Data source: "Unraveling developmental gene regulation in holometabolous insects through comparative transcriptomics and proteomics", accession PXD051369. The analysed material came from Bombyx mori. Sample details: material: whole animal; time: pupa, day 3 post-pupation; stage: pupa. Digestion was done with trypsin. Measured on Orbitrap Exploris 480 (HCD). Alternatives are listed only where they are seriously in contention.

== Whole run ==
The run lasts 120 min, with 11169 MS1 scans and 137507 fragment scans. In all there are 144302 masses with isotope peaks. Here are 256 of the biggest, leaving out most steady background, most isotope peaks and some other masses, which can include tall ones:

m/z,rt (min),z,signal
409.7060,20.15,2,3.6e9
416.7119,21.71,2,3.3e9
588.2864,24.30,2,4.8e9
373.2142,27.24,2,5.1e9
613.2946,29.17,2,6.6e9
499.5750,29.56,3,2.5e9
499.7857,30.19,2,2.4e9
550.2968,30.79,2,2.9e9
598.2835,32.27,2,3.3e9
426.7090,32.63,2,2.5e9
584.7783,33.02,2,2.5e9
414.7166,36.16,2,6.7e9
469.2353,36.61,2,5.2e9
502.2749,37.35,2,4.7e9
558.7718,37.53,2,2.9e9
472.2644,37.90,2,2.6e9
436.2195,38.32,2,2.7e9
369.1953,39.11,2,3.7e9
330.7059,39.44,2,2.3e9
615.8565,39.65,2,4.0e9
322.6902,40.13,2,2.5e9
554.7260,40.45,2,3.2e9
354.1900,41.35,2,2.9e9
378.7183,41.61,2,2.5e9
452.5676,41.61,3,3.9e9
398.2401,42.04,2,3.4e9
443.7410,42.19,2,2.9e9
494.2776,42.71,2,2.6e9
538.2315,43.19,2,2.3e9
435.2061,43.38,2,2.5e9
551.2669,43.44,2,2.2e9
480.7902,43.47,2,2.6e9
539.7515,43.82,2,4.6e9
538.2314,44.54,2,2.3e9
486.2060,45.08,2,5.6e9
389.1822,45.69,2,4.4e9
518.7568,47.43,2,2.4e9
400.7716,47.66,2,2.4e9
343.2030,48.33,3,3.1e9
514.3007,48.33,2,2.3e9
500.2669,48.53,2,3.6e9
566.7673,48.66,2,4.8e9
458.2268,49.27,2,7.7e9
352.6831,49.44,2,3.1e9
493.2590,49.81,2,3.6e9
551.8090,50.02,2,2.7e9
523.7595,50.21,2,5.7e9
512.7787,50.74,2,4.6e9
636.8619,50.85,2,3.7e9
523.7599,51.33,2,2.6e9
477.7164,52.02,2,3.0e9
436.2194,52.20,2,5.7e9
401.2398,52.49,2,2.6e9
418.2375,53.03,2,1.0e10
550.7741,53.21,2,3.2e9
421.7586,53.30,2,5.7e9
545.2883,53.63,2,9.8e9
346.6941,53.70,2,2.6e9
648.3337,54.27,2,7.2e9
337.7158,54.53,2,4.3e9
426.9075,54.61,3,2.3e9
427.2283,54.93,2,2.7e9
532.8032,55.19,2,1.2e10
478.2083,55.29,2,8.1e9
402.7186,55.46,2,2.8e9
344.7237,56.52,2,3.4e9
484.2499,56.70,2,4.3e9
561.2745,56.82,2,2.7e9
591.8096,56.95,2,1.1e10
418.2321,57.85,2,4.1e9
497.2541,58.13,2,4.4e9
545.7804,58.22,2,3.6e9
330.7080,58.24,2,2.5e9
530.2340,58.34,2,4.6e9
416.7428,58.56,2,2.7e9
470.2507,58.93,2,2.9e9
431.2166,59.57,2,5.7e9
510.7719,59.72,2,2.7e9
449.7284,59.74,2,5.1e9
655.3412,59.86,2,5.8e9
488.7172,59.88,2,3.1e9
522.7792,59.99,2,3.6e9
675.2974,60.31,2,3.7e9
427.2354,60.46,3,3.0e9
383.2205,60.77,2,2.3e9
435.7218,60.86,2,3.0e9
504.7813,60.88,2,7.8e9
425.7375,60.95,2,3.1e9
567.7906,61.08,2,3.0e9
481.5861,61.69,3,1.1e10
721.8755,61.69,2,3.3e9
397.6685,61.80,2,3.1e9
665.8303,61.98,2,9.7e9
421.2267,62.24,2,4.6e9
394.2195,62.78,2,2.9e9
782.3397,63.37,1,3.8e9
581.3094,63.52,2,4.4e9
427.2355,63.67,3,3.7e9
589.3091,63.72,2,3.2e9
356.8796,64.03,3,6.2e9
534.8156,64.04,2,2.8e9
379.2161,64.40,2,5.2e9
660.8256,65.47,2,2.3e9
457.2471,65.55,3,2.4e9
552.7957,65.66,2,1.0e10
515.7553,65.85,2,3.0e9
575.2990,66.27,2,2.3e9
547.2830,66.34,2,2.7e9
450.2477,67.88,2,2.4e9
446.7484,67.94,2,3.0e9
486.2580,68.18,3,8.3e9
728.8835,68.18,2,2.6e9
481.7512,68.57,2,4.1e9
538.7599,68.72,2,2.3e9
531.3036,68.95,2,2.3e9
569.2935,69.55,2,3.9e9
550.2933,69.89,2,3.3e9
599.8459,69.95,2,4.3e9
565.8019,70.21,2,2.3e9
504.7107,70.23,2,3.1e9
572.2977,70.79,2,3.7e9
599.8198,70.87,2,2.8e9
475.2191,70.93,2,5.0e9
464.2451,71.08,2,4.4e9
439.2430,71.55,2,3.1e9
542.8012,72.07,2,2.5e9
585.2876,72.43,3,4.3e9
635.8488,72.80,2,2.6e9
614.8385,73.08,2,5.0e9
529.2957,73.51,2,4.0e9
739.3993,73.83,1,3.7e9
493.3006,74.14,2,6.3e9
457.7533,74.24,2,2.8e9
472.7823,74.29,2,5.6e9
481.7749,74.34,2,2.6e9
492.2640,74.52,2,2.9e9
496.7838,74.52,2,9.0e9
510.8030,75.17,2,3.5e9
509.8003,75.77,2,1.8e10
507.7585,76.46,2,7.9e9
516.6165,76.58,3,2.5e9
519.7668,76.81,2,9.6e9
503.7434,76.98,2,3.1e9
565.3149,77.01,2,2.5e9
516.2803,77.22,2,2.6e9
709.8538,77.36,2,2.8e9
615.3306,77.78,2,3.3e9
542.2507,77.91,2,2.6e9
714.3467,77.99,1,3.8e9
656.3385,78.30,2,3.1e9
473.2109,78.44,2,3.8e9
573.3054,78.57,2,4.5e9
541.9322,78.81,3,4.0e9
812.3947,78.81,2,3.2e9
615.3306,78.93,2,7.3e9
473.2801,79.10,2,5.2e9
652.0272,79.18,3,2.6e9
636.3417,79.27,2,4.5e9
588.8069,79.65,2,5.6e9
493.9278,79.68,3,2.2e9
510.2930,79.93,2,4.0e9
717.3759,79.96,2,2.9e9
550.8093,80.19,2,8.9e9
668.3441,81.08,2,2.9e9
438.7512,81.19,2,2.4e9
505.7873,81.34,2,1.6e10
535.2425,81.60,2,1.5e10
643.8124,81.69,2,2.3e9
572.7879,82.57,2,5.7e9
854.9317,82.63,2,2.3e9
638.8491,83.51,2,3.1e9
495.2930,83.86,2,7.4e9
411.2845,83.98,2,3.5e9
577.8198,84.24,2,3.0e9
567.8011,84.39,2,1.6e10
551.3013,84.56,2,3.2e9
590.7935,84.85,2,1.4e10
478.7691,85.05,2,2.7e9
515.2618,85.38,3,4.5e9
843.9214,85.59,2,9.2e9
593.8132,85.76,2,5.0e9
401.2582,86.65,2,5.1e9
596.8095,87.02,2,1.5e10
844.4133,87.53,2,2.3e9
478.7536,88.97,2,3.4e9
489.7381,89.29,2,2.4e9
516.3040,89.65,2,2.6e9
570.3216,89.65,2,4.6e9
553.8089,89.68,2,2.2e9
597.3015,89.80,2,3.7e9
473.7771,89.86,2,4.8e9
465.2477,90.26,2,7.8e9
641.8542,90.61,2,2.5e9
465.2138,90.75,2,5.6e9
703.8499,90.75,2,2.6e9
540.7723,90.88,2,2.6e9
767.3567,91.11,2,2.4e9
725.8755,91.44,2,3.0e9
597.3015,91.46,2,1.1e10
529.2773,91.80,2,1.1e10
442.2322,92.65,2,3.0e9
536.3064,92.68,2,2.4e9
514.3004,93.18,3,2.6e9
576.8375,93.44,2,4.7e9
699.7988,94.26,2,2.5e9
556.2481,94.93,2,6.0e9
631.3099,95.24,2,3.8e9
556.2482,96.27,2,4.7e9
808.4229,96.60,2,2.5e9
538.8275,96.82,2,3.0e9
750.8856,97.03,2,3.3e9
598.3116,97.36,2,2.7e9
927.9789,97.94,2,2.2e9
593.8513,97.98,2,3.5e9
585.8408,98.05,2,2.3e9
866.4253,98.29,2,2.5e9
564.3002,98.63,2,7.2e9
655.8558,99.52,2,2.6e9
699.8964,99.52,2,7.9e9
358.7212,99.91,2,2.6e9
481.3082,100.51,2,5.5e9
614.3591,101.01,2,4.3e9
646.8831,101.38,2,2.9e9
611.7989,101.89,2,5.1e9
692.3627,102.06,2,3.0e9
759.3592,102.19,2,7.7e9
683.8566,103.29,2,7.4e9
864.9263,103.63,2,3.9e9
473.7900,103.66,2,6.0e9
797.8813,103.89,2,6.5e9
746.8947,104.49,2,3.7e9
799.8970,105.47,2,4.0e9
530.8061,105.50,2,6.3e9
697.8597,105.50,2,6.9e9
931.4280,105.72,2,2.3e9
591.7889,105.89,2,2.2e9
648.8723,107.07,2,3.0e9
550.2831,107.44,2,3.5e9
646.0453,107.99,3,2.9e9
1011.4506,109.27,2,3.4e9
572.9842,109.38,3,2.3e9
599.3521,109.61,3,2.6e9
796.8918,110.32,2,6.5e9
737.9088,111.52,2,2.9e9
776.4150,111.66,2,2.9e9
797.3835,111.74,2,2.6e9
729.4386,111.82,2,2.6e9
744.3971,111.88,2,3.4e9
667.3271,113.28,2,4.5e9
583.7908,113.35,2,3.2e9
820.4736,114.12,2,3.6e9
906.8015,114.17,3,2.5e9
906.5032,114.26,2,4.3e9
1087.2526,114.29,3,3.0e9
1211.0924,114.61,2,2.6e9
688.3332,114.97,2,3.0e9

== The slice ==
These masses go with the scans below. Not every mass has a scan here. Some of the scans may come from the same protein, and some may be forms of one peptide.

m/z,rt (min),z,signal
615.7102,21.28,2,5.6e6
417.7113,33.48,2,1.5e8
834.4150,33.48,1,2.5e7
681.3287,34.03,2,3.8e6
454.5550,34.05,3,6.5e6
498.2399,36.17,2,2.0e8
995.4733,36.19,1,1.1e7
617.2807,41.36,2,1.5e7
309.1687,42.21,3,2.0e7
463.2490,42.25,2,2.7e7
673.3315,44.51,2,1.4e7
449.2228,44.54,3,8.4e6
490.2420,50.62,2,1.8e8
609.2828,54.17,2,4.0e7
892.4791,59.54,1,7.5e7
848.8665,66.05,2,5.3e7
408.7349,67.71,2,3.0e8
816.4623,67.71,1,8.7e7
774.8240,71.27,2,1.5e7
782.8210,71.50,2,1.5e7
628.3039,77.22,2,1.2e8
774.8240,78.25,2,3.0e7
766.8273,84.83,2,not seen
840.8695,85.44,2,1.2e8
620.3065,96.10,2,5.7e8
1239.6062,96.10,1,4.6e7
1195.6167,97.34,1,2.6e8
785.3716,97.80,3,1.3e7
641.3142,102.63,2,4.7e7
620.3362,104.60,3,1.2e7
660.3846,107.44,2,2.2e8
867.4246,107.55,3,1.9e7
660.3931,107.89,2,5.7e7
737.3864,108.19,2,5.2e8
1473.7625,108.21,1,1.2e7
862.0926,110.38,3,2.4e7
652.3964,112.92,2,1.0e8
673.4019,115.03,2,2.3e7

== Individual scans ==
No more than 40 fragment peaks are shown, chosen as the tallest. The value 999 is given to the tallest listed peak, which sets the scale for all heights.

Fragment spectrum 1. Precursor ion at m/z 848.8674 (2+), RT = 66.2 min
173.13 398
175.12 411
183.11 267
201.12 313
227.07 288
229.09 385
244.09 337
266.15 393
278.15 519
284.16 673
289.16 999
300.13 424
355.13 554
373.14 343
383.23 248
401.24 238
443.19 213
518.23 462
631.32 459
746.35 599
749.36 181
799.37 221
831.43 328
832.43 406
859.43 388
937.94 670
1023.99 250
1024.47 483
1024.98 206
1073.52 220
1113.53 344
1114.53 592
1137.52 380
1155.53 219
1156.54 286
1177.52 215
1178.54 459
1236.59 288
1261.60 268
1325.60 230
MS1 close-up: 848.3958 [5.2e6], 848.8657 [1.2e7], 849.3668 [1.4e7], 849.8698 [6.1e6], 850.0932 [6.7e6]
Sequences that fit:
  EDQFGNM(ox)LDINDNR 99%
From: Uncharacterized protein (A0A8R2AQY1)
Annotation:
175.12 → y1
227.07 → b2-H2O
289.16 → y2
355.13 → b3-H2O
373.14 → b3
518.23 → y4
631.32 → y5
746.35 → y6
859.43 → y7
1113.53 → y10-CH4SO

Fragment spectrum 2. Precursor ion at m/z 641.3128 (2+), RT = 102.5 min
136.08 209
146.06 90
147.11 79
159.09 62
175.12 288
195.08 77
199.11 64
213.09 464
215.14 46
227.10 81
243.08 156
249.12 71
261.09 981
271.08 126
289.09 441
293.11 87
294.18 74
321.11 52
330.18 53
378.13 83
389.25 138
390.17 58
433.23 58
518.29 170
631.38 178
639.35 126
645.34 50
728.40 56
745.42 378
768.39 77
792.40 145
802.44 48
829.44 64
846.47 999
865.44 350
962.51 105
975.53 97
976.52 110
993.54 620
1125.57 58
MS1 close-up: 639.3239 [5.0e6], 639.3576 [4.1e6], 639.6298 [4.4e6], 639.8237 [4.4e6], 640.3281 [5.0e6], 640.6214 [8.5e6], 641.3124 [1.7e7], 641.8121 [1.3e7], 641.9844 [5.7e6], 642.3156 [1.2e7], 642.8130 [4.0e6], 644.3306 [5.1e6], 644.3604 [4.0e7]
Sequences that fit:
  (ac)-DMFTNLETIR 50%
From: Uncharacterized protein (A0A8R2AQY1), if the peptide is right
Annotation:
175.12 → y1
215.14 → int. TI
249.12 → int. FT
261.09 → a2
271.08 → b2-H2O
289.09 → b2
389.25 → y3
518.29 → y4
631.38 → y5
728.40 → y6-NH3
745.42 → y6
829.44 → y7-NH3
846.47 → y7
975.53 → y8-H2O
976.52 → y8-NH3
993.54 → y8

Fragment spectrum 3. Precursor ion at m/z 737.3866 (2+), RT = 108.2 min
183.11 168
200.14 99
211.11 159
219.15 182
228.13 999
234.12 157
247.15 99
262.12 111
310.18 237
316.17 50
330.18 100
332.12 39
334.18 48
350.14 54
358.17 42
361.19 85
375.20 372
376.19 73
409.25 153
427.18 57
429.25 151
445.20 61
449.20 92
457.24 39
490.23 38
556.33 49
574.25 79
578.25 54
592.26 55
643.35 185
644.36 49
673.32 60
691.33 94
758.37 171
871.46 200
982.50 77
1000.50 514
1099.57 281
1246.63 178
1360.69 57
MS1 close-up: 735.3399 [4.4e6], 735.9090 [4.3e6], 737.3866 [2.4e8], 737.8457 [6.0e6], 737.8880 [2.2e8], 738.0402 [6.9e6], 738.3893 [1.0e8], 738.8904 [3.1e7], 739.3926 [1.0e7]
Sequences that fit:
  INFVEIDSFVYK 99%
From: Uncharacterized protein (A0A8R2AQY1)
Annotation:
200.14 → a2
211.11 → b2-NH3
219.15 → int. FV-CO
228.13 → b2
234.12 → int. NF-CO
247.15 → int. FV
262.12 → int. NF
310.18 → y2
316.17 → int. SFV-H2O
332.12 → int. DSF-H2O
334.18 → int. SFV
350.14 → int. DSF
361.19 → int. NFV
375.20 → b3
376.19 → int. FVE
409.25 → y3
449.20 → int. DSFV
490.23 → int. NFVE
643.35 → y5
758.37 → y6
871.46 → y7
1000.50 → y8
1099.57 → y9
1246.63 → y10
1360.69 → y11

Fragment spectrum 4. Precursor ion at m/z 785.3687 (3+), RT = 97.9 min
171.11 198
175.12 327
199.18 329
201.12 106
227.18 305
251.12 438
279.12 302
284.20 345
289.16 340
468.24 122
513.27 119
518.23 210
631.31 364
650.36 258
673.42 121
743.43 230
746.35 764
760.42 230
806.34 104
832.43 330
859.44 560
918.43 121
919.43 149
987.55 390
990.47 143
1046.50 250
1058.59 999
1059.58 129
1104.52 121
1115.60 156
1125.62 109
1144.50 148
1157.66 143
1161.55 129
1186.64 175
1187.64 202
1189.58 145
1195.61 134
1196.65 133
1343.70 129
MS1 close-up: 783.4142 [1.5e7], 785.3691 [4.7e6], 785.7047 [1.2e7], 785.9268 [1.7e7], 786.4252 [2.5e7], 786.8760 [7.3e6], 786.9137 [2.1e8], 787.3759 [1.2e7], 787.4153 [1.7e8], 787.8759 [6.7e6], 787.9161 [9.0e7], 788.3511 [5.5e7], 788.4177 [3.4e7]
Relative to scan 1, the neutral mass is about 657.36 Da heavier. The peaks in common include scan 1's y1, y2, y4, y5, y6 and y7.
Sequences that fit:
  MFLGPKEDQFGNMLDINDNR 99%
From: Uncharacterized protein (A0A8R2AQY1)
Annotation:
171.11 → int. LG
175.12 → y1
251.12 → a2
279.12 → b2
289.16 → y2
518.23 → y4
631.31 → y5
746.35 → y6
859.44 → y7
918.43 → b8
990.47 → y8
1046.50 → b9
1104.52 → y9
1144.50 → y10-NH3
1161.55 → y10

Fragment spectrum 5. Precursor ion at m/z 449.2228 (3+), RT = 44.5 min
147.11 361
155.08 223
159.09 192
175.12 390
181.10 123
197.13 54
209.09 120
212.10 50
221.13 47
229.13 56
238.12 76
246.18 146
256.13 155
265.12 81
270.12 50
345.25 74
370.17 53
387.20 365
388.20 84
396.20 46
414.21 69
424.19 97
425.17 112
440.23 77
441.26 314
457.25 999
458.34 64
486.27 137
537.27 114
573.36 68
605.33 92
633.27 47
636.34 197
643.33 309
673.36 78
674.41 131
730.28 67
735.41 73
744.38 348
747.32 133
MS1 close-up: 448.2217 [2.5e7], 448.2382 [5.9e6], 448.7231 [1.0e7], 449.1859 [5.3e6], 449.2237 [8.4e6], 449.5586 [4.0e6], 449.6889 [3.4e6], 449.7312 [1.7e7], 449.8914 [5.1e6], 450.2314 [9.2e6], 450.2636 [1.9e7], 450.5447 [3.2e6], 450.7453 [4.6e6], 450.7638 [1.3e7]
Sequences that fit:
  KSGDMNNLVPDR 90%
From: Uncharacterized protein (A0A8R2AQY1)
Annotation:
175.12 → y1
256.13 → b3-NH3
370.17 → b4-H2O
387.20 → y3
486.27 → y4
633.27 → b6
730.28 → b7-NH3
747.32 → b7

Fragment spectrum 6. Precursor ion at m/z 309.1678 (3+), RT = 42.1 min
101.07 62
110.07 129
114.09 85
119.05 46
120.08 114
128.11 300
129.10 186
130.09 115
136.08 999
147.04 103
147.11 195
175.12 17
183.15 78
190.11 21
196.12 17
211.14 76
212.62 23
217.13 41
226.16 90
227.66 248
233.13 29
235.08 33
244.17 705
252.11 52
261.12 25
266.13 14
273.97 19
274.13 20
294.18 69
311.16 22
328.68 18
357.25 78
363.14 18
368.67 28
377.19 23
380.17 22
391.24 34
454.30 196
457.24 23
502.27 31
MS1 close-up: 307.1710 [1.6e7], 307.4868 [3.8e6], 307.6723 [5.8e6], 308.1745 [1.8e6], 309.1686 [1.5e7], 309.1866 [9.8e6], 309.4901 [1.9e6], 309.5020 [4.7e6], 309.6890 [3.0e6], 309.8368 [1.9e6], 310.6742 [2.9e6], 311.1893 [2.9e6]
Sequences that fit:
  (ac)-LNHQPFK 60%
From: Uncharacterized protein (A0A8R2AQY1), if the peptide is right
Annotation:
101.07 → immonium Q
110.07 → immonium H
120.08 → immonium F
128.11 → a1
129.10 → y1-H2O
130.09 → y1-NH3
147.11 → y1
196.12 → y3++
294.18 → y2
328.68 → y5++
377.19 → y6-NH3++
380.17 → int. NHQ
391.24 → y3
502.27 → y4-NH3

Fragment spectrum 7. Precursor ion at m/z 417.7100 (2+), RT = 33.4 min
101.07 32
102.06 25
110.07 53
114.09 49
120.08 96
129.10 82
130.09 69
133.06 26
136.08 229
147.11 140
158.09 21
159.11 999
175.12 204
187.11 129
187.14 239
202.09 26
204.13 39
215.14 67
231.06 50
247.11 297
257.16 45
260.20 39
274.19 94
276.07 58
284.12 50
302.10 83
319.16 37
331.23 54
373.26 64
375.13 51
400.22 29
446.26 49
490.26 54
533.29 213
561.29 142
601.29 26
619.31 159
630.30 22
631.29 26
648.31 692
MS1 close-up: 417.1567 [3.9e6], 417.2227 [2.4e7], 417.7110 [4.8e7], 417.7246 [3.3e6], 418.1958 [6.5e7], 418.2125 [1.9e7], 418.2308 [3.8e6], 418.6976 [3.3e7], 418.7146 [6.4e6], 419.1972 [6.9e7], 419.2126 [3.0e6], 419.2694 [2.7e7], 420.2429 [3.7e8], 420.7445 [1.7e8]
Sequences that fit:
  SVDC(cam)VVR 99%
From: Uncharacterized protein (A0A8R2AQY1)
Annotation:
158.09 → y1-NH3
159.11 → a2
175.12 → y1
187.11 → b2
257.16 → y2-NH3
274.19 → y2
276.07 → int. DC(cam)
284.12 → b3-H2O
373.26 → y3
375.13 → int. VDC(cam)
533.29 → y4
630.30 → y5-H2O
631.29 → y5-NH3
648.31 → y5

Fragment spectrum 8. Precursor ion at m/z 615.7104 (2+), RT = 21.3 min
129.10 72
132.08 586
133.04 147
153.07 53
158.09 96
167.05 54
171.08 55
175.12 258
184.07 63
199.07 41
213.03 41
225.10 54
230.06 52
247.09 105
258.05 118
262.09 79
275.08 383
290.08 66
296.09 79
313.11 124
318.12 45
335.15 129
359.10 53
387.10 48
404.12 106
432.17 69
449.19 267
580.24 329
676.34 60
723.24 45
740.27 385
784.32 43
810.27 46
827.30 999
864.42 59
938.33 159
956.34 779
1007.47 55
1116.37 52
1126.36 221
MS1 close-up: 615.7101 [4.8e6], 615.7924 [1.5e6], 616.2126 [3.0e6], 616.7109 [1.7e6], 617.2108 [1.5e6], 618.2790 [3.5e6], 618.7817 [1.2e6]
Sequences that fit:
  NC(cam)ESC(cam)MNC(cam)R 99%
From: Uncharacterized protein (A0A8R2AQY1)
Annotation:
133.04 → immonium C(cam)
158.09 → y1-NH3
175.12 → y1
247.09 → a2
258.05 → b2-NH3
262.09 → int. C(cam)E-CO
275.08 → b2
290.08 → int. C(cam)E
318.12 → y2-NH3
335.15 → y2
387.10 → b3-NH3
404.12 → b3
432.17 → y3-NH3
449.19 → y3
580.24 → y4
723.24 → y5-NH3
740.27 → y5
810.27 → y6-NH3
827.30 → y6
938.33 → y7-H2O
956.34 → y7
1116.37 → y8

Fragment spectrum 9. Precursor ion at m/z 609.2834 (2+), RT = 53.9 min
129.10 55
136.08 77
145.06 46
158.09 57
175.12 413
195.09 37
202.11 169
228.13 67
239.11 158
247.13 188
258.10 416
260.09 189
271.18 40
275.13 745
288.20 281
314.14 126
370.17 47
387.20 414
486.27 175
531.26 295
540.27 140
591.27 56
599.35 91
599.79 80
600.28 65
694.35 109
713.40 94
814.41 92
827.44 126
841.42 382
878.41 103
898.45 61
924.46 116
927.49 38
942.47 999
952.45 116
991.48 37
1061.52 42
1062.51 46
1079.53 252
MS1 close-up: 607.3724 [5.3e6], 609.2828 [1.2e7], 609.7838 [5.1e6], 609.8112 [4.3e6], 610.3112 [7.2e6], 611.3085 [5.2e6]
Relative to scan 5, this peptide measures about 128.09 Da lighter. Recurring here: scan 5's y1, y3 and y4.
Sequences that fit:
  SGDMNNLVPDR 99%
From: Uncharacterized protein (A0A8R2AQY1)
Annotation:
145.06 → b2
158.09 → y1-NH3
175.12 → y1
260.09 → b3
370.17 → y3-NH3
387.20 → y3
486.27 → y4
599.35 → y5
600.28 → parent-H2O++
713.40 → y6
827.44 → y7

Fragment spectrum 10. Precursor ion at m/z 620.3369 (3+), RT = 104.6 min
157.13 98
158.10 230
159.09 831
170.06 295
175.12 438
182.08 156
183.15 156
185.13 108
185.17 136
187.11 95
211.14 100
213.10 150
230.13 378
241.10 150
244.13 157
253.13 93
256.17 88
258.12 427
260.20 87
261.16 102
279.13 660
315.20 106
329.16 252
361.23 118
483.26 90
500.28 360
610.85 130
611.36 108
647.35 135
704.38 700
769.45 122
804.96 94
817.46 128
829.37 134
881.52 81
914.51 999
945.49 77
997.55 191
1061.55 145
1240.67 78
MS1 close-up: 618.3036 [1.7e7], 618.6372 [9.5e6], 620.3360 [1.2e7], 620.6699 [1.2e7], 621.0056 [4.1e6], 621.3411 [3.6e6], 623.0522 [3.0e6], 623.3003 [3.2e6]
Sequences that fit:
  WAALLDKM(ox)PLGFPLDR 99%
From: Uncharacterized protein (A0A8R2AQY1)
Annotation:
157.13 → int. AL-CO
159.09 → immonium W
175.12 → y1
183.15 → int. PL-CO
185.13 → int. AL
211.14 → int. PL
230.13 → a2
244.13 → int. DK
256.17 → int. AAL
258.12 → b2
329.16 → b3
483.26 → y4-NH3
500.28 → y4
647.35 → y5
704.38 → y6
817.46 → y7
914.51 → y8
945.49 → b8
997.55 → y9-CH4SO
1061.55 → y9
1240.67 → y11-CH4SO

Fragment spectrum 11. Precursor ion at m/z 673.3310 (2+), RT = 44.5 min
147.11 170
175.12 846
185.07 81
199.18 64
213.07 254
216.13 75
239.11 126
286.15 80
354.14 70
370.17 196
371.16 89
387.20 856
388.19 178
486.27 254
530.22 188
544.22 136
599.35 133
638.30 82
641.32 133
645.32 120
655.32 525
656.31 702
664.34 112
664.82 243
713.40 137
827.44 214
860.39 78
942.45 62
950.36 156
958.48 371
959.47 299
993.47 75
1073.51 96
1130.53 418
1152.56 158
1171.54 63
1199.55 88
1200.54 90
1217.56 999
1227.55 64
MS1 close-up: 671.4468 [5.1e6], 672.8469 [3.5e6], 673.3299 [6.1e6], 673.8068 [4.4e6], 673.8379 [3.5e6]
The same neutral mass as scan 5, in a different charge state and at about the same time. Shared peaks include that scan's y1, y3 and y4.
Sequences that fit:
  KSGDMNNLVPDR 99%
From: Uncharacterized protein (A0A8R2AQY1)
Annotation:
175.12 → y1
216.13 → b2
370.17 → b4-H2O
387.20 → y3
486.27 → y4
599.35 → y5
664.82 → parent-NH3++
713.40 → y6
827.44 → y7
860.39 → b8
942.45 → b9-NH3
958.48 → y8
959.47 → b9
1073.51 → y9
1130.53 → y10
1171.54 → b11
1199.55 → y11-H2O
1200.54 → y11-NH3
1217.56 → y11

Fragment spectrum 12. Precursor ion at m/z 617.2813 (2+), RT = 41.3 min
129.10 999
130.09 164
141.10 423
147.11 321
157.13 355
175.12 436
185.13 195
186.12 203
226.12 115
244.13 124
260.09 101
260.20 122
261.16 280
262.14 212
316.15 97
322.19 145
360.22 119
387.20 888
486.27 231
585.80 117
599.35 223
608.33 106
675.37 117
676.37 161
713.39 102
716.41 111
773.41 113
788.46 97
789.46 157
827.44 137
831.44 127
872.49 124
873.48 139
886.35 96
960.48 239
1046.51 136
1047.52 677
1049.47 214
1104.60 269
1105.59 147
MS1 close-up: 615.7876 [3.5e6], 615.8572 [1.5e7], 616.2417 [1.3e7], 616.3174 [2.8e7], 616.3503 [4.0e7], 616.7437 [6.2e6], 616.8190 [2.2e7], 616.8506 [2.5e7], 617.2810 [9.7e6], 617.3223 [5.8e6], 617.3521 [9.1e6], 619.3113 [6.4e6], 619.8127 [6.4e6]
Compared with scan 9, this peptide measures about 16.00 Da heavier. The peaks in common include scan 9's b3, y1, y3, y4, y5, y6 and y7.
Sequences that fit:
  SGDM(ox)NNLVPDR 99%
From: Uncharacterized protein (A0A8R2AQY1)
Annotation:
175.12 → y1
260.09 → b3
387.20 → y3
486.27 → y4
599.35 → y5
713.39 → y6
827.44 → y7

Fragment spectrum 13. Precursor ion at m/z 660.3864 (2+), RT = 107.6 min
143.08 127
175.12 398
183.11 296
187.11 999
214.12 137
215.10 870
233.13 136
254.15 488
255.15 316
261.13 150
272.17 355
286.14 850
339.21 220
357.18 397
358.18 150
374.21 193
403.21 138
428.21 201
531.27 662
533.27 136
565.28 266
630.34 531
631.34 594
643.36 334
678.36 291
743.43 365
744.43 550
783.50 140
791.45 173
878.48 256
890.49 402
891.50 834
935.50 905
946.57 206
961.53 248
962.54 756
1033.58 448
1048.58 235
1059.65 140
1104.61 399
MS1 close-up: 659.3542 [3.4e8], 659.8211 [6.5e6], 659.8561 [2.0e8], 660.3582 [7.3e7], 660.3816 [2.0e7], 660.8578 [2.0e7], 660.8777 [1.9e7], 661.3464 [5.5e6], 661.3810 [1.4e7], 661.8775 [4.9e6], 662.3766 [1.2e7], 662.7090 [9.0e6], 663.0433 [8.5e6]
Sequences that fit:
  M(ox)LLYVIVSPLR 85%
From: Uncharacterized protein (A0A8R2AQY1)
Annotation:
175.12 → y1
233.13 → a2
261.13 → b2
374.21 → b3
783.50 → y7
946.57 → y8
1059.65 → y9

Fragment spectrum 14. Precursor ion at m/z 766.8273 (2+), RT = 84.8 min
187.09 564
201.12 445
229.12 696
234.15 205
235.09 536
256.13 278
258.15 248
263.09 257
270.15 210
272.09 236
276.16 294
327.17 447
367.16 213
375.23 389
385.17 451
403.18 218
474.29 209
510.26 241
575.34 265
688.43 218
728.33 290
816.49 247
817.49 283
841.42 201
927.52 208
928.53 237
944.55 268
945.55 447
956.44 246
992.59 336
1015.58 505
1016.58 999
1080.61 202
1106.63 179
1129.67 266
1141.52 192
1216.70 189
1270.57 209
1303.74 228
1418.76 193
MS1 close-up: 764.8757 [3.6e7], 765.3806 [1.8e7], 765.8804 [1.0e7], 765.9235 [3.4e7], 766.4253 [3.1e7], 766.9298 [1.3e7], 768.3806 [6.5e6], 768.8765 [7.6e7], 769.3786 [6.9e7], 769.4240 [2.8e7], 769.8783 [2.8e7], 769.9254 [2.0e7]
Sequences that fit:
  MMENADLSMFESK 99%
From: Uncharacterized protein (A0A8R2AQY1)
Annotation:
234.15 → y2
235.09 → a2
263.09 → b2
510.26 → y4
728.33 → y6
841.42 → y7
956.44 → y8
1141.52 → y10
1270.57 → y11
Another precursor seems to contribute: IDSSLAQQLTVVEK, 2+, precursor 765.92. Ions: b2 229.12, y2 276.16, y3 375.23, b4 403.18, y4 474.29, y5 575.34, y6 688.43, y7 816.49, y8 944.55, y9 1015.58

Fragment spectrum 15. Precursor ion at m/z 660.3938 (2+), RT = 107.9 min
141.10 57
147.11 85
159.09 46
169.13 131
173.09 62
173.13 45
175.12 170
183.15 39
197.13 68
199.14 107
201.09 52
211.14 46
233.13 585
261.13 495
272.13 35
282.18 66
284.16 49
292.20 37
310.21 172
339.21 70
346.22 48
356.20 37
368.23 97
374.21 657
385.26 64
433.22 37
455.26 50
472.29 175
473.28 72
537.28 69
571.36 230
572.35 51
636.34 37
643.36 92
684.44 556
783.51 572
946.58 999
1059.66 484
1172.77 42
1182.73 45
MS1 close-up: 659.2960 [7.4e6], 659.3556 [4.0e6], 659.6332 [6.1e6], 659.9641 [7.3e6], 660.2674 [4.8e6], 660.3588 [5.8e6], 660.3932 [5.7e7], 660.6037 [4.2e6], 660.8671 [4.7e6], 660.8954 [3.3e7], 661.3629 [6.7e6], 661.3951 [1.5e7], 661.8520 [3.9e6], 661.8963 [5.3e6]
Same precursor as scan 13 and at about the same time. The peaks in common include that scan's b2, b3, y1, y7, y8 and y9.
Sequences that fit:
  M(ox)LLYVIVSPLR 99%
From: Uncharacterized protein (A0A8R2AQY1)
Annotation:
175.12 → y1
183.15 → int. PL-CO
197.13 → b2-CH4SO
211.14 → int. PL
233.13 → a2
261.13 → b2
284.16 → int. VSP
310.21 → b3-CH4SO
346.22 → a3
356.20 → b3-H2O
368.23 → y3-NH3
374.21 → b3
385.26 → y3
455.26 → y4-NH3
472.29 → y4
537.28 → b4
571.36 → y5
636.34 → b5
684.44 → y6
783.51 → y7
946.58 → y8
1059.66 → y9

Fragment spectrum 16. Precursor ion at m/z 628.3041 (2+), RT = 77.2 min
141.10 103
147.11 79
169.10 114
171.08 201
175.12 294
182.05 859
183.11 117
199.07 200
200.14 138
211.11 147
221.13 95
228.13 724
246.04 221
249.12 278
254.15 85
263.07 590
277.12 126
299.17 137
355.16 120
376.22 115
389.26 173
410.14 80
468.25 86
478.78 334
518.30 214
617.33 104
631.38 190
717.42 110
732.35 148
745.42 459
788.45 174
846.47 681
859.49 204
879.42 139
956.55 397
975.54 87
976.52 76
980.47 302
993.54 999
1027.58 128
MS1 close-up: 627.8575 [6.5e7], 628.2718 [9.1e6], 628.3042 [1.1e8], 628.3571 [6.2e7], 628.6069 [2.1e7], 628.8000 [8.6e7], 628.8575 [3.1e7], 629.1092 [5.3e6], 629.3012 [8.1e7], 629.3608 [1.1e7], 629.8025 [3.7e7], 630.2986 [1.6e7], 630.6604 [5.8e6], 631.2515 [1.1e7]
Sequences that fit:
  DM(ox)FTNLETIR 99%
From: Uncharacterized protein (A0A8R2AQY1)
Annotation:
175.12 → y1
199.07 → b2-CH4SO
263.07 → b2
410.14 → b3
518.30 → y4
631.38 → y5
745.42 → y6
846.47 → y7
975.54 → y8-H2O
976.52 → y8-NH3
993.54 → y8
Another precursor seems to contribute: LNAPAADIISAAK, 2+, precursor 627.86. Ions: y1 147.11, b2 228.13, b3 299.17, y4 376.22, y7 717.42, y8 788.45, y9 859.49, y10 956.55, y11 1027.58

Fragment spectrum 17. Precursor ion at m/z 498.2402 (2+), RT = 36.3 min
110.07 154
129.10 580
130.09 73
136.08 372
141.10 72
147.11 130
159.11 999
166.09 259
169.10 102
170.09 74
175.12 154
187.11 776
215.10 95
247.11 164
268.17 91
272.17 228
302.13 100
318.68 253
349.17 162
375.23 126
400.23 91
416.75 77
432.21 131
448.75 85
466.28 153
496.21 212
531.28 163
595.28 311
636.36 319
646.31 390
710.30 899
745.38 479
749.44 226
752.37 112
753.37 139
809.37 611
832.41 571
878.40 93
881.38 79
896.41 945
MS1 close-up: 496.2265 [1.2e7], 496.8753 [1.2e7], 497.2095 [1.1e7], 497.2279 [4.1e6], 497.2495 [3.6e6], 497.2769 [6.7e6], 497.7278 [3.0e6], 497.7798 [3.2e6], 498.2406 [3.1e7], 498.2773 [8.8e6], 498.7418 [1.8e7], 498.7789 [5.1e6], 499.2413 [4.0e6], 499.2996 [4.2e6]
Sequences that fit:
  VSVDVM(ox)SDK 99%
From: Uncharacterized protein (A0A8R2AQY1)
Annotation:
129.10 → y1-H2O
130.09 → y1-NH3
147.11 → y1
159.11 → a2
169.10 → b2-H2O
187.11 → b2
215.10 → int. VD
247.11 → int. VM(ox)
268.17 → b3-H2O
302.13 → int. SVD
349.17 → y3
432.21 → y4-CH4SO
496.21 → y4
531.28 → y5-CH4SO
595.28 → y5
646.31 → y6-CH4SO
710.30 → y6
745.38 → y7-CH4SO
809.37 → y7
832.41 → y8-CH4SO
878.40 → y8-H2O
896.41 → y8

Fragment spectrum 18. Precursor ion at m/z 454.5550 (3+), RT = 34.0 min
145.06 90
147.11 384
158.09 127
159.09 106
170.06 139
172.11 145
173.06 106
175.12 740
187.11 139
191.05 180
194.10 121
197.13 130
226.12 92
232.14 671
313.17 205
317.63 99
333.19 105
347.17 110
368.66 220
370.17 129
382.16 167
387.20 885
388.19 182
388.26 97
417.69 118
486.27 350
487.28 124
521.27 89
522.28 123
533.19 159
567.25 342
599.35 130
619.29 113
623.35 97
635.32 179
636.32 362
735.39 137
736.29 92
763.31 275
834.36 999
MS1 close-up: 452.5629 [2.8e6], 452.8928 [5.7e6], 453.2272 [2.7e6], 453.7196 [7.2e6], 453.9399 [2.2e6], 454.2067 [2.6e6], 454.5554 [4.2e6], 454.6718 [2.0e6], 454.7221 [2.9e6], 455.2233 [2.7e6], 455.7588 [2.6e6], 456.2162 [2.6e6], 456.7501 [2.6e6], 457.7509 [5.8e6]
Against scan 11, the neutral mass is about 16.00 Da heavier. Recurring here: that scan's y1, y3, y4 and y5.
Sequences that fit:
  KSGDM(ox)NNLVPDR 90%
From: Uncharacterized protein (A0A8R2AQY1)
Annotation:
158.09 → y1-NH3
175.12 → y1
194.10 → y3++
370.17 → b4-H2O
382.16 → b7++
387.20 → y3
486.27 → y4
599.35 → y5
763.31 → b7

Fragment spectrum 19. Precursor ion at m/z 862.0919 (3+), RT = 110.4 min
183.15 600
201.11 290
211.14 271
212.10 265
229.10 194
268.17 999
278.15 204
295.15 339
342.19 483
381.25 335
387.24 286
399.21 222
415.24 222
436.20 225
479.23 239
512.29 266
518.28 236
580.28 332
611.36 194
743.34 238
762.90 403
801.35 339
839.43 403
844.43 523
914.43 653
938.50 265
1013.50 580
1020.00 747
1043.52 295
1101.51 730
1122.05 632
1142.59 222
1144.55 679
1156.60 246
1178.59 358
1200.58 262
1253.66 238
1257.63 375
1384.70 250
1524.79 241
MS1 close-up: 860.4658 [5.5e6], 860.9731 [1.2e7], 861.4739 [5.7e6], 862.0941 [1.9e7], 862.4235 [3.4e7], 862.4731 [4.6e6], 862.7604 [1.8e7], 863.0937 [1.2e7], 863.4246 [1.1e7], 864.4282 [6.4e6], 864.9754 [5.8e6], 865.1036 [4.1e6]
Sequences that fit:
  MPLGFPLDREIDVPNFYTSNMK 99%
From: Uncharacterized protein (A0A8R2AQY1)
Annotation:
201.11 → a2
229.10 → b2
268.17 → int. PLG
278.15 → y2
342.19 → b3
399.21 → b4
415.24 → int. PLGF
479.23 → y4
512.29 → int. PLGFP
580.28 → y5
743.34 → y6
1020.00 → y17++
1101.51 → y9
1122.05 → y19++
1178.59 → y20++
1200.58 → y10
1384.70 → b12

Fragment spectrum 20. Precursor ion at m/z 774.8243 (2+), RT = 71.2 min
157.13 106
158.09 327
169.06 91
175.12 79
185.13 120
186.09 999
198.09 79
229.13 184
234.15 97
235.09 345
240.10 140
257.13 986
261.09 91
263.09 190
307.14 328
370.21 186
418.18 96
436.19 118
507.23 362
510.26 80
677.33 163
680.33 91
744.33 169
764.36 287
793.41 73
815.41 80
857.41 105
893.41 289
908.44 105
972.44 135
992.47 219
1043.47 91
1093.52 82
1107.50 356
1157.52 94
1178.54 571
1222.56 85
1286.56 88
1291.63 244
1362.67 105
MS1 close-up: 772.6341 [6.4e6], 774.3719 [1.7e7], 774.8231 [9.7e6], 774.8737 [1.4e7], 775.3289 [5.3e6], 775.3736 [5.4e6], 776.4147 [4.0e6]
Against scan 14, the neutral mass is about 15.99 Da heavier. The peaks in common include that scan's b2, y2 and y4. Shifted by that mass: that scan's y6 to 744.33, y7 to 857.41, y8 to 972.44, y10 to 1157.52, y11 to 1286.56.
Sequences that fit:
  MMENADLSM(ox)FESK 99%
From: Uncharacterized protein (A0A8R2AQY1)
Annotation:
234.15 → y2
235.09 → a2
263.09 → b2
510.26 → y4
680.33 → y6-CH4SO
744.33 → y6
793.41 → y7-CH4SO
857.41 → y7
908.44 → y8-CH4SO
972.44 → y8
1043.47 → y9
1093.52 → y10-CH4SO
1157.52 → y10
1222.56 → y11-CH4SO
1286.56 → y11
Another precursor seems to contribute: NAALADVESGIAEC(cam)K, 2+, precursor 774.37. Ions: b2 186.09, b3 257.13, y2 307.14, b4 370.21, y3 436.19, y4 507.23, y6 677.33, y7 764.36, y8 893.41, y9 992.47, y10 1107.50, y11 1178.54, y12 1291.63, y13 1362.67

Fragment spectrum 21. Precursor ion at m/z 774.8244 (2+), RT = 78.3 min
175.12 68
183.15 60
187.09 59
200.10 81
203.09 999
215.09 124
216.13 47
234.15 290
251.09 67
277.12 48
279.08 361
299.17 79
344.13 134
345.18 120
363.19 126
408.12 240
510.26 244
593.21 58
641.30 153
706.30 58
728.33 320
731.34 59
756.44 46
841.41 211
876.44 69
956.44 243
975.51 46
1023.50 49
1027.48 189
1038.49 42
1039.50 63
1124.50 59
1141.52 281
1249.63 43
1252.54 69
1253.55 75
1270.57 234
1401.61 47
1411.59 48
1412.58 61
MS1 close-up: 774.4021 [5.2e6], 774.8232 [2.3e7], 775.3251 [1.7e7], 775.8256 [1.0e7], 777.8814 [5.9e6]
Against scan 14, this peptide measures about 15.99 Da heavier. The peaks in common include scan 14's y2, y4, y6, y7, y8, y10 and y11. Moved by the same mass: scan 14's b2 to 279.08.
Sequences that fit:
  M(ox)MENADLSMFESK 90%
  MM(ox)ENADLSMFESK 10%
Localization is not certain.
From: Uncharacterized protein (A0A8R2AQY1)
Annotation (first sequence):
215.09 → b2-CH4SO
216.13 → y2-H2O
234.15 → y2
251.09 → a2
277.12 → int. FE
279.08 → b2
344.13 → b3-CH4SO
345.18 → y3-H2O
363.19 → y3
408.12 → b3
510.26 → y4
593.21 → b5
641.30 → y5
728.33 → y6
841.41 → y7
956.44 → y8
1027.48 → y9
1124.50 → y10-NH3
1141.52 → y10
1252.54 → y11-H2O
1253.55 → y11-H2O isotope
1270.57 → y11
1401.61 → y12

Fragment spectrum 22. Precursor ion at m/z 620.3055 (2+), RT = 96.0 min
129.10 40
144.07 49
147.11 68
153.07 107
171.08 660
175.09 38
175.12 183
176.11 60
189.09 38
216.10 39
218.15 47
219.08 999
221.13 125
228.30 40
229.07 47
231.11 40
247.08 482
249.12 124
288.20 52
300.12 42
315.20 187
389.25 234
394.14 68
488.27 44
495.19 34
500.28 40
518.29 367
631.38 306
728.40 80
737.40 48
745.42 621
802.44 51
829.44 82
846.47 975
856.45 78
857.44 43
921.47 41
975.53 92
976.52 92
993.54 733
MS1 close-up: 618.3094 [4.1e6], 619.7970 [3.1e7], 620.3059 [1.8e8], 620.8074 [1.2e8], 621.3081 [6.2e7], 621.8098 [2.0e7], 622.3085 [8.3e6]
Against scan 16, the neutral mass is about 16.00 Da lighter. Recurring here: that scan's y1, y4, y5, y6, y7 and y8. Shifted by that mass: scan 16's b2 to 247.08, b3 to 394.14.
Sequences that fit:
  DMFTNLETIR 99%
From: Uncharacterized protein (A0A8R2AQY1)
Annotation:
175.12 → y1
216.10 → int. TN
219.08 → a2
221.13 → int. FT-CO
229.07 → b2-H2O
231.11 → int. FT-H2O
247.08 → b2
249.12 → int. FT
288.20 → y2
389.25 → y3
394.14 → b3
488.27 → y8-H2O++
495.19 → b4
500.28 → y4-H2O
518.29 → y4
631.38 → y5
728.40 → y6-NH3
745.42 → y6
829.44 → y7-NH3
846.47 → y7
975.53 → y8-H2O
976.52 → y8-NH3
993.54 → y8

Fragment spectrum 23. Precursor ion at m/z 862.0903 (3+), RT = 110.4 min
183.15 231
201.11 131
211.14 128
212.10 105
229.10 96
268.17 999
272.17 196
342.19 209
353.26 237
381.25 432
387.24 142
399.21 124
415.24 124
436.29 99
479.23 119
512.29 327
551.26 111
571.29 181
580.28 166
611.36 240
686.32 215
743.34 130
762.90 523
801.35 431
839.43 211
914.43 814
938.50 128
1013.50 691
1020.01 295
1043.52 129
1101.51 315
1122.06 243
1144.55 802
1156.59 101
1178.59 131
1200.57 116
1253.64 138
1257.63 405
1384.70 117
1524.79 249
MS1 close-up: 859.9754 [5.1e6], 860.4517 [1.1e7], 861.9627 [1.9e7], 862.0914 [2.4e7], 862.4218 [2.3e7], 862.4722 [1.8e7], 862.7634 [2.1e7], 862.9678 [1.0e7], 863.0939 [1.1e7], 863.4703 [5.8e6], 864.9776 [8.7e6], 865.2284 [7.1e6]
The same precursor as scan 19 and at about the same time. The peaks in common include scan 19's y4, y5, y6, y9, y10, y17++, y19++ and y20++.
Sequences that fit:
  MPLGFPLDREIDVPNFYTSNMK 90%
From: Uncharacterized protein (A0A8R2AQY1)
Annotation:
201.11 → a2
229.10 → b2
268.17 → int. PLG
342.19 → b3
399.21 → b4
415.24 → int. PLGF
479.23 → y4
512.29 → int. PLGFP
551.26 → y9++
580.28 → y5
743.34 → y6
839.43 → b15-NH3++
1020.01 → y17++
1101.51 → y9
1122.06 → y19++
1156.59 → b10
1178.59 → y20++
1200.57 → y10
1384.70 → b12

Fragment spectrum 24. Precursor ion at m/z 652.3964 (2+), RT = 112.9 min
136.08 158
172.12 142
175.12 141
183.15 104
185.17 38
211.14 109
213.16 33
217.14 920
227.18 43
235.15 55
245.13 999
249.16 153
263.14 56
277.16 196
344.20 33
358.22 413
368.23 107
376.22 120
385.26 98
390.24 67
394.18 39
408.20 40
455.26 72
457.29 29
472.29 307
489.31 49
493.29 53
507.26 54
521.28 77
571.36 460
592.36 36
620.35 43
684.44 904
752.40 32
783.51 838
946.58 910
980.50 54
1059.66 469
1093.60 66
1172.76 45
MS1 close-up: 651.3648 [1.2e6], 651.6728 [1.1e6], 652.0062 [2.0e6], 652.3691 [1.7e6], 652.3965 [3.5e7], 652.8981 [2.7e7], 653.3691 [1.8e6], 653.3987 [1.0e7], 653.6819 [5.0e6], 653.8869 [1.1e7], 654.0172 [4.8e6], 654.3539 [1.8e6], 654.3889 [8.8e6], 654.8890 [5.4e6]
Against scan 13, this peptide measures about 15.98 Da lighter. Recurring here: scan 13's y1, y7, y8 and y9.
Sequences that fit:
  MLLYVIVSPLR 99%
From: Uncharacterized protein (A0A8R2AQY1)
Annotation:
136.08 → immonium Y
175.12 → y1
183.15 → int. PL-CO
185.17 → int. VI-CO
211.14 → int. PL
213.16 → int. VI
217.14 → a2
227.18 → int. LL
235.15 → int. YV-CO
245.13 → b2
249.16 → int. LY-CO
263.14 → int. YV
277.16 → int. LY
358.22 → b3
368.23 → y3-NH3
376.22 → int. LYV
385.26 → y3
390.24 → int. LLY
455.26 → y4-NH3
472.29 → y4
489.31 → int. LLYV
493.29 → a4
521.28 → b4
571.36 → y5
592.36 → a5
620.35 → b5
684.44 → y6
783.51 → y7
946.58 → y8
1059.66 → y9

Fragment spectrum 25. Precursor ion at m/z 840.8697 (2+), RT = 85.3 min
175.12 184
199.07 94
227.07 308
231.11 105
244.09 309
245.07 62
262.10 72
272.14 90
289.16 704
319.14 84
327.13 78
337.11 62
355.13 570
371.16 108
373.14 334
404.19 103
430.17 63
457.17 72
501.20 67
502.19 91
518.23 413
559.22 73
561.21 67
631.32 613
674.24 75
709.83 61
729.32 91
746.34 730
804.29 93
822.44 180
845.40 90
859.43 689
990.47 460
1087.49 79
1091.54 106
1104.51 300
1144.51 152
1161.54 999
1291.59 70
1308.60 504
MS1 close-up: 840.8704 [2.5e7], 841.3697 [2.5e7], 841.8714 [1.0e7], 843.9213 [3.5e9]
Relative to scan 1, the neutral mass is about 16.00 Da lighter. The peaks in common include scan 1's b3, y1, y2, y4, y5, y6 and y7.
Sequences that fit:
  EDQFGNMLDINDNR 99%
From: Uncharacterized protein (A0A8R2AQY1)
Annotation:
175.12 → y1
227.07 → b2-H2O
244.09 → int. DQ
272.14 → y2-NH3
289.16 → y2
319.14 → int. FGN
355.13 → b3-H2O
373.14 → b3
404.19 → y3
502.19 → b4-H2O
518.23 → y4
559.22 → b5-H2O
631.32 → y5
674.24 → b6-NH3
709.83 → y12-H2O++
729.32 → y6-NH3
746.34 → y6
804.29 → b7-H2O
859.43 → y7
990.47 → y8
1087.49 → y9-NH3
1104.51 → y9
1144.51 → y10-NH3
1161.54 → y10
1291.59 → y11-NH3
1308.60 → y11

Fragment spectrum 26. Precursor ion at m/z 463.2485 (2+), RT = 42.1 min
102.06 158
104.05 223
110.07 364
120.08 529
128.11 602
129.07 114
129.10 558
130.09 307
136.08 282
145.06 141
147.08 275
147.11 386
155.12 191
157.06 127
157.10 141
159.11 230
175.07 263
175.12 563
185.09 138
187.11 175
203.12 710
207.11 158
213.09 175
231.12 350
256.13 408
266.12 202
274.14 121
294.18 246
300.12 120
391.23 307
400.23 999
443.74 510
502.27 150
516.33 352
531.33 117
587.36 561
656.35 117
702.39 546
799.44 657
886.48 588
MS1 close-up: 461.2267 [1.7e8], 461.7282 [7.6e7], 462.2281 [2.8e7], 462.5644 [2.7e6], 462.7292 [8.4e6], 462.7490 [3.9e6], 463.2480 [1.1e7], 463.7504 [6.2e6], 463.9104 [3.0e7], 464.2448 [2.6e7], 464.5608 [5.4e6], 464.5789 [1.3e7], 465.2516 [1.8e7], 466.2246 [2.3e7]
Sequences that fit:
  (ac)-LNHQPFK 75%
From: Uncharacterized protein (A0A8R2AQY1), if the peptide is right
Annotation:
110.07 → immonium H
120.08 → immonium F
128.11 → a1
129.10 → y1-H2O
130.09 → y1-NH3
147.11 → y1
294.18 → y2
391.23 → y3
502.27 → y4-NH3
656.35 → y5

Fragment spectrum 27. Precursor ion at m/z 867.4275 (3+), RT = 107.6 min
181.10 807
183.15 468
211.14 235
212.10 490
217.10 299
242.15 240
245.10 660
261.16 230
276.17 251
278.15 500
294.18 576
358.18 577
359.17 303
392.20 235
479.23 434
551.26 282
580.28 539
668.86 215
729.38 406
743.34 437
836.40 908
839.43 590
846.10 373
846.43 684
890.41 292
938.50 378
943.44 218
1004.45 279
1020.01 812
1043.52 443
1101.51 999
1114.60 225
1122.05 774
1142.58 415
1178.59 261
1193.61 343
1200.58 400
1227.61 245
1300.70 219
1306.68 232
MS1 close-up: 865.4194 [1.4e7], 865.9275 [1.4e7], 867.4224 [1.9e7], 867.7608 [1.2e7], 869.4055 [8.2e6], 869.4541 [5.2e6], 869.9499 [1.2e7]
Relative to scan 19, the neutral mass is about 16.01 Da heavier. The peaks in common include scan 19's y4, y5, y6, y9, y10, y17++, y19++ and y20++.
Sequences that fit:
  M(ox)PLGFPLDREIDVPNFYTSNMK 99%
From: Uncharacterized protein (A0A8R2AQY1)
Annotation:
181.10 → b2-CH4SO
183.15 → int. PL-CO
211.14 → int. PL
212.10 → int. PN
217.10 → a2
245.10 → b2
278.15 → y2
294.18 → b3-CH4SO
358.18 → b3
359.17 → int. PNF
392.20 → y3
479.23 → y4
551.26 → y9++
580.28 → y5
743.34 → y6
846.10 → parent-CH4SO+++
846.43 → parent-CH4SO+++ isotope
890.41 → y7
1004.45 → y8
1020.01 → y17++
1043.52 → b9
1101.51 → y9
1122.05 → y19++
1178.59 → y20++
1200.58 → y10

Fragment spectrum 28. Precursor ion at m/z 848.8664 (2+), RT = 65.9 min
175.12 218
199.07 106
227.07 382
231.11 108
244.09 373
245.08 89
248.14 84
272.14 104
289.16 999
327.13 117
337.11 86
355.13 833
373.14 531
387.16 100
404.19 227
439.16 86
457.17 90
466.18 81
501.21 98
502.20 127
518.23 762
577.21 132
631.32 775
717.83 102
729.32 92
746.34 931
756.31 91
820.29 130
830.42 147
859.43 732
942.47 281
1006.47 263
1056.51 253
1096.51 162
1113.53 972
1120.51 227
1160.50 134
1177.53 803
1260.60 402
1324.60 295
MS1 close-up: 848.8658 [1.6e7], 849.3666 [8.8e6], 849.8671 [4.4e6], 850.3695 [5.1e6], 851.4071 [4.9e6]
The same precursor as scan 1 and at about the same time. The peaks in common include that scan's b3, y1, y2, y4, y5, y6 and y7.
Sequences that fit:
  EDQFGNM(ox)LDINDNR 99%
From: Uncharacterized protein (A0A8R2AQY1)
Annotation:
175.12 → y1
227.07 → b2-H2O
244.09 → int. DQ
245.08 → b2
272.14 → y2-NH3
289.16 → y2
355.13 → b3-H2O
373.14 → b3
404.19 → y3
466.18 → int. FGNM(ox)
501.21 → y4-NH3
502.20 → b4-H2O
518.23 → y4
631.32 → y5
717.83 → y12-H2O++
729.32 → y6-NH3
746.34 → y6
820.29 → b7-H2O
859.43 → y7
942.47 → y8-CH4SO
1006.47 → y8
1056.51 → y9-CH4SO
1113.53 → y10-CH4SO
1120.51 → y9
1160.50 → y10-NH3
1177.53 → y10
1260.60 → y11-CH4SO
1324.60 → y11

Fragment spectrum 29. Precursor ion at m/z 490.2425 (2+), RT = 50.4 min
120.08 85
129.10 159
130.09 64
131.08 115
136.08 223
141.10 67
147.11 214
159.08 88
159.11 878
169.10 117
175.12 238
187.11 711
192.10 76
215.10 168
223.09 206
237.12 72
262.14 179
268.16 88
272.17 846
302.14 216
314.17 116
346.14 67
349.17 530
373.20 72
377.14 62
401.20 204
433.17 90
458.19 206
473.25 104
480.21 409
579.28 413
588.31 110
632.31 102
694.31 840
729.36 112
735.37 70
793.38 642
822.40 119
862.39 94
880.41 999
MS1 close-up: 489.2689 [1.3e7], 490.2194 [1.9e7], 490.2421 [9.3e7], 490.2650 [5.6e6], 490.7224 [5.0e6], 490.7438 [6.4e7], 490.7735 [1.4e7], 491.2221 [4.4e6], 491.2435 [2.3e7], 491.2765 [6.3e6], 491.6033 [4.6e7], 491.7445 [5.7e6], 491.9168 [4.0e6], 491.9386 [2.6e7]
Compared with scan 17, this peptide measures about 16.00 Da lighter. Shared peaks include scan 17's b2, y1 and y3. Shifted by that mass: that scan's y4 to 480.21, y5 to 579.28, y6 to 694.31, y7 to 793.38, y8 to 880.41.
Sequences that fit:
  VSVDVMSDK 99%
From: Uncharacterized protein (A0A8R2AQY1)
Annotation:
129.10 → y1-H2O
130.09 → y1-NH3
147.11 → y1
159.11 → a2
169.10 → b2-H2O
187.11 → b2
215.10 → int. VD
262.14 → y2
268.16 → b3-H2O
302.14 → int. SVD
314.17 → int. VDV
349.17 → y3
401.20 → b4
480.21 → y4
579.28 → y5
694.31 → y6
793.38 → y7
880.41 → y8

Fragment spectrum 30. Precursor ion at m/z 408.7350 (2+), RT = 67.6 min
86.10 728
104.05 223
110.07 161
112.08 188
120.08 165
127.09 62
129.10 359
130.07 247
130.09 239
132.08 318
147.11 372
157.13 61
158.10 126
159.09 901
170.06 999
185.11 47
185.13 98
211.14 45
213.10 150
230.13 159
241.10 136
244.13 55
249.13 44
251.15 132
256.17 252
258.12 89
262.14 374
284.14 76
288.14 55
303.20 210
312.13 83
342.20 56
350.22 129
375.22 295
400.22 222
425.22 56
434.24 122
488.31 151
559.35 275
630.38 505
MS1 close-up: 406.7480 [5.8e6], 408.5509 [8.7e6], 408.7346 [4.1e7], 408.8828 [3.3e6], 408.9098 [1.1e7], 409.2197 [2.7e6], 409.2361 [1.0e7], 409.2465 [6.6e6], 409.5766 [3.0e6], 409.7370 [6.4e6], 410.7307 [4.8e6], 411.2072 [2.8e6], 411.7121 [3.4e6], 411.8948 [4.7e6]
Sequences that fit:
  WAALLDK 99%
From: Uncharacterized protein (A0A8R2AQY1)
Annotation:
86.10 → immonium L/I
129.10 → y1-H2O
130.09 → y1-NH3
147.11 → y1
157.13 → int. AL-CO
159.09 → immonium W
185.13 → int. AL
230.13 → a2
244.13 → y2-H2O
256.17 → int. AAL
258.12 → b2
262.14 → y2
342.20 → int. LLD
375.22 → y3
400.22 → parent-NH3++
488.31 → y4
559.35 → y5
630.38 → y6

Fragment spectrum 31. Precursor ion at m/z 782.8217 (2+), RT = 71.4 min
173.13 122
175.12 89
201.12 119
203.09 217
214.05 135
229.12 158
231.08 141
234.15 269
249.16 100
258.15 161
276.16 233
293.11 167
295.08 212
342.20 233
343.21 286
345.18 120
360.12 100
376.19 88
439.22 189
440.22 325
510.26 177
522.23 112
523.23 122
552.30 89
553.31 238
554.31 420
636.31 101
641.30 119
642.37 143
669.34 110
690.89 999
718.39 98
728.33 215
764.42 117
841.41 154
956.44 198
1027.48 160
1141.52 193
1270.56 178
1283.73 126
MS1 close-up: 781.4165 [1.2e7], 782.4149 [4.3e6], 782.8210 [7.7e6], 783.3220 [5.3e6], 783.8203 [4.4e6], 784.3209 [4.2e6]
Against scan 21, this peptide measures about 15.99 Da heavier. The peaks in common include that scan's y4, y5, y6, y7, y8, y9, y10 and y11. Shifted by that mass: that scan's b2 to 295.08.
Sequences that fit:
  M(ox)M(ox)ENADLSMFESK 99%
From: Uncharacterized protein (A0A8R2AQY1)
Annotation:
231.08 → b2-CH4SO
234.15 → y2
295.08 → b2
345.18 → y3-H2O
360.12 → b3-CH4SO
510.26 → y4
641.30 → y5
728.33 → y6
841.41 → y7
956.44 → y8
1027.48 → y9
1141.52 → y10
1270.56 → y11

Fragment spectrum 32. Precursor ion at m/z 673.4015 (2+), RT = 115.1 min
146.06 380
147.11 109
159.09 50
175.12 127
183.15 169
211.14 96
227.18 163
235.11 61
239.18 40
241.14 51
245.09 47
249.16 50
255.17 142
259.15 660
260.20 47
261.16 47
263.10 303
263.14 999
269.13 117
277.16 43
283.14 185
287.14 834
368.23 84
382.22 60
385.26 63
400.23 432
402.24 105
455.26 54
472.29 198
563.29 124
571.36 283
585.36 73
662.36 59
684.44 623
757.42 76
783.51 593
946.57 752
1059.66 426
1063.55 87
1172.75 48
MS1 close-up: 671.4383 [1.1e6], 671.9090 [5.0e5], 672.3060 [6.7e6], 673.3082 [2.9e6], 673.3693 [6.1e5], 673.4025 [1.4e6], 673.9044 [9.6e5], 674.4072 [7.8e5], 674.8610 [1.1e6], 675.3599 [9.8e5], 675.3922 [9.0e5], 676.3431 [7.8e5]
Compared with scan 15, the neutral mass is about 26.02 Da heavier. The peaks in common include scan 15's y1, y3, y4, y5, y6, y7, y8 and y9. Shifted by that mass: that scan's b2 to 287.14, b3 to 400.23, b4 to 563.29, b5 to 662.36.
Sequences that fit:
  (+26)-M(ox)LLYVIVSPLR 85%
From: Uncharacterized protein (A0A8R2AQY1)
Annotation:
146.06 → a1
175.12 → y1
183.15 → int. PL-CO
211.14 → int. PL
227.18 → int. LL
249.16 → int. LY-CO
259.15 → a2
263.14 → int. YV
269.13 → b2-H2O
277.16 → int. LY
287.14 → b2
368.23 → y3-NH3
382.22 → b3-H2O
385.26 → y3
400.23 → b3
455.26 → y4-NH3
472.29 → y4
563.29 → b4
571.36 → y5
662.36 → b5
684.44 → y6
783.51 → y7
946.57 → y8
1059.66 → y9
1172.75 → y10

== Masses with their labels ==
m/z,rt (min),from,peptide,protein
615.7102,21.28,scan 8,NC(cam)ESC(cam)MNC(cam)R,Uncharacterized protein (A0A8R2AQY1)
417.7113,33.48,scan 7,SVDC(cam)VVR,Uncharacterized protein (A0A8R2AQY1)
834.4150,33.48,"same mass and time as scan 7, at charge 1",SVDC(cam)VVR,Uncharacterized protein (A0A8R2AQY1)
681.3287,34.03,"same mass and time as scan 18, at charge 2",KSGDM(ox)NNLVPDR,Uncharacterized protein (A0A8R2AQY1)
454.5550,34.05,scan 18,KSGDM(ox)NNLVPDR,Uncharacterized protein (A0A8R2AQY1)
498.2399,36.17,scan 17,VSVDVM(ox)SDK,Uncharacterized protein (A0A8R2AQY1)
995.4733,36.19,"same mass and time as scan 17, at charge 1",VSVDVM(ox)SDK,Uncharacterized protein (A0A8R2AQY1)
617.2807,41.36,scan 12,SGDM(ox)NNLVPDR,Uncharacterized protein (A0A8R2AQY1)
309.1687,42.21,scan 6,(ac)-LNHQPFK (uncertain),"Uncharacterized protein (A0A8R2AQY1), if the peptide is right"
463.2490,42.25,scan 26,(ac)-LNHQPFK (uncertain),"Uncharacterized protein (A0A8R2AQY1), if the peptide is right"
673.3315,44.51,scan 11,KSGDMNNLVPDR,Uncharacterized protein (A0A8R2AQY1)
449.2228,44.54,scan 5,KSGDMNNLVPDR,Uncharacterized protein (A0A8R2AQY1)
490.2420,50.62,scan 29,VSVDVMSDK,Uncharacterized protein (A0A8R2AQY1)
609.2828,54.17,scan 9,SGDMNNLVPDR,Uncharacterized protein (A0A8R2AQY1)
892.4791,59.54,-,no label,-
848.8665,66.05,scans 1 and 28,EDQFGNM(ox)LDINDNR,Uncharacterized protein (A0A8R2AQY1)
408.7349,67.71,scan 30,WAALLDK,Uncharacterized protein (A0A8R2AQY1)
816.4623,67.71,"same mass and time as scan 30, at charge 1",WAALLDK,Uncharacterized protein (A0A8R2AQY1)
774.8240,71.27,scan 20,MMENADLSM(ox)FESK,Uncharacterized protein (A0A8R2AQY1)
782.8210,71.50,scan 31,M(ox)M(ox)ENADLSMFESK,Uncharacterized protein (A0A8R2AQY1)
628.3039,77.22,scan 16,DM(ox)FTNLETIR,Uncharacterized protein (A0A8R2AQY1)
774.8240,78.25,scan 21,M(ox)MENADLSMFESK (site uncertain),Uncharacterized protein (A0A8R2AQY1)
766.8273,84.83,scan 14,MMENADLSMFESK,Uncharacterized protein (A0A8R2AQY1)
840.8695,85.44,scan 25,EDQFGNMLDINDNR,Uncharacterized protein (A0A8R2AQY1)
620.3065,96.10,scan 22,DMFTNLETIR,Uncharacterized protein (A0A8R2AQY1)
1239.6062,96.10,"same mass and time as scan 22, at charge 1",DMFTNLETIR,Uncharacterized protein (A0A8R2AQY1)
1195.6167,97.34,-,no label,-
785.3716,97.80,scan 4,MFLGPKEDQFGNMLDINDNR,Uncharacterized protein (A0A8R2AQY1)
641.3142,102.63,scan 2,(ac)-DMFTNLETIR (uncertain),"Uncharacterized protein (A0A8R2AQY1), if the peptide is right"
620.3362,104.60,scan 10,WAALLDKM(ox)PLGFPLDR,Uncharacterized protein (A0A8R2AQY1)
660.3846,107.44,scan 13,M(ox)LLYVIVSPLR,Uncharacterized protein (A0A8R2AQY1)
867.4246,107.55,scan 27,M(ox)PLGFPLDREIDVPNFYTSNMK,Uncharacterized protein (A0A8R2AQY1)
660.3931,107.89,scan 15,M(ox)LLYVIVSPLR,Uncharacterized protein (A0A8R2AQY1)
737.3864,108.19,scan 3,INFVEIDSFVYK,Uncharacterized protein (A0A8R2AQY1)
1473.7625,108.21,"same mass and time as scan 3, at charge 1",INFVEIDSFVYK,Uncharacterized protein (A0A8R2AQY1)
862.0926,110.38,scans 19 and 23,MPLGFPLDREIDVPNFYTSNMK,Uncharacterized protein (A0A8R2AQY1)
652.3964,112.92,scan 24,MLLYVIVSPLR,Uncharacterized protein (A0A8R2AQY1)
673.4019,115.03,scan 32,(+26)-M(ox)LLYVIVSPLR,Uncharacterized protein (A0A8R2AQY1)

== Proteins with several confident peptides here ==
- Scans 1, 3, 4, 5, 7, 8, 9, 10, 11, 12, 13, 14, 15, 16, 17, 18, 19, 20, 21, 22, 23, 24, 25, 27, 28, 29, 30, 31 and 32: 14 peptides of Uncharacterized protein (A0A8R2AQY1). These scans cover residues 509-556, 567-578, 583-592 and 623-684 of its 743 residues. Scans 2, 6 and 26 may belong here too.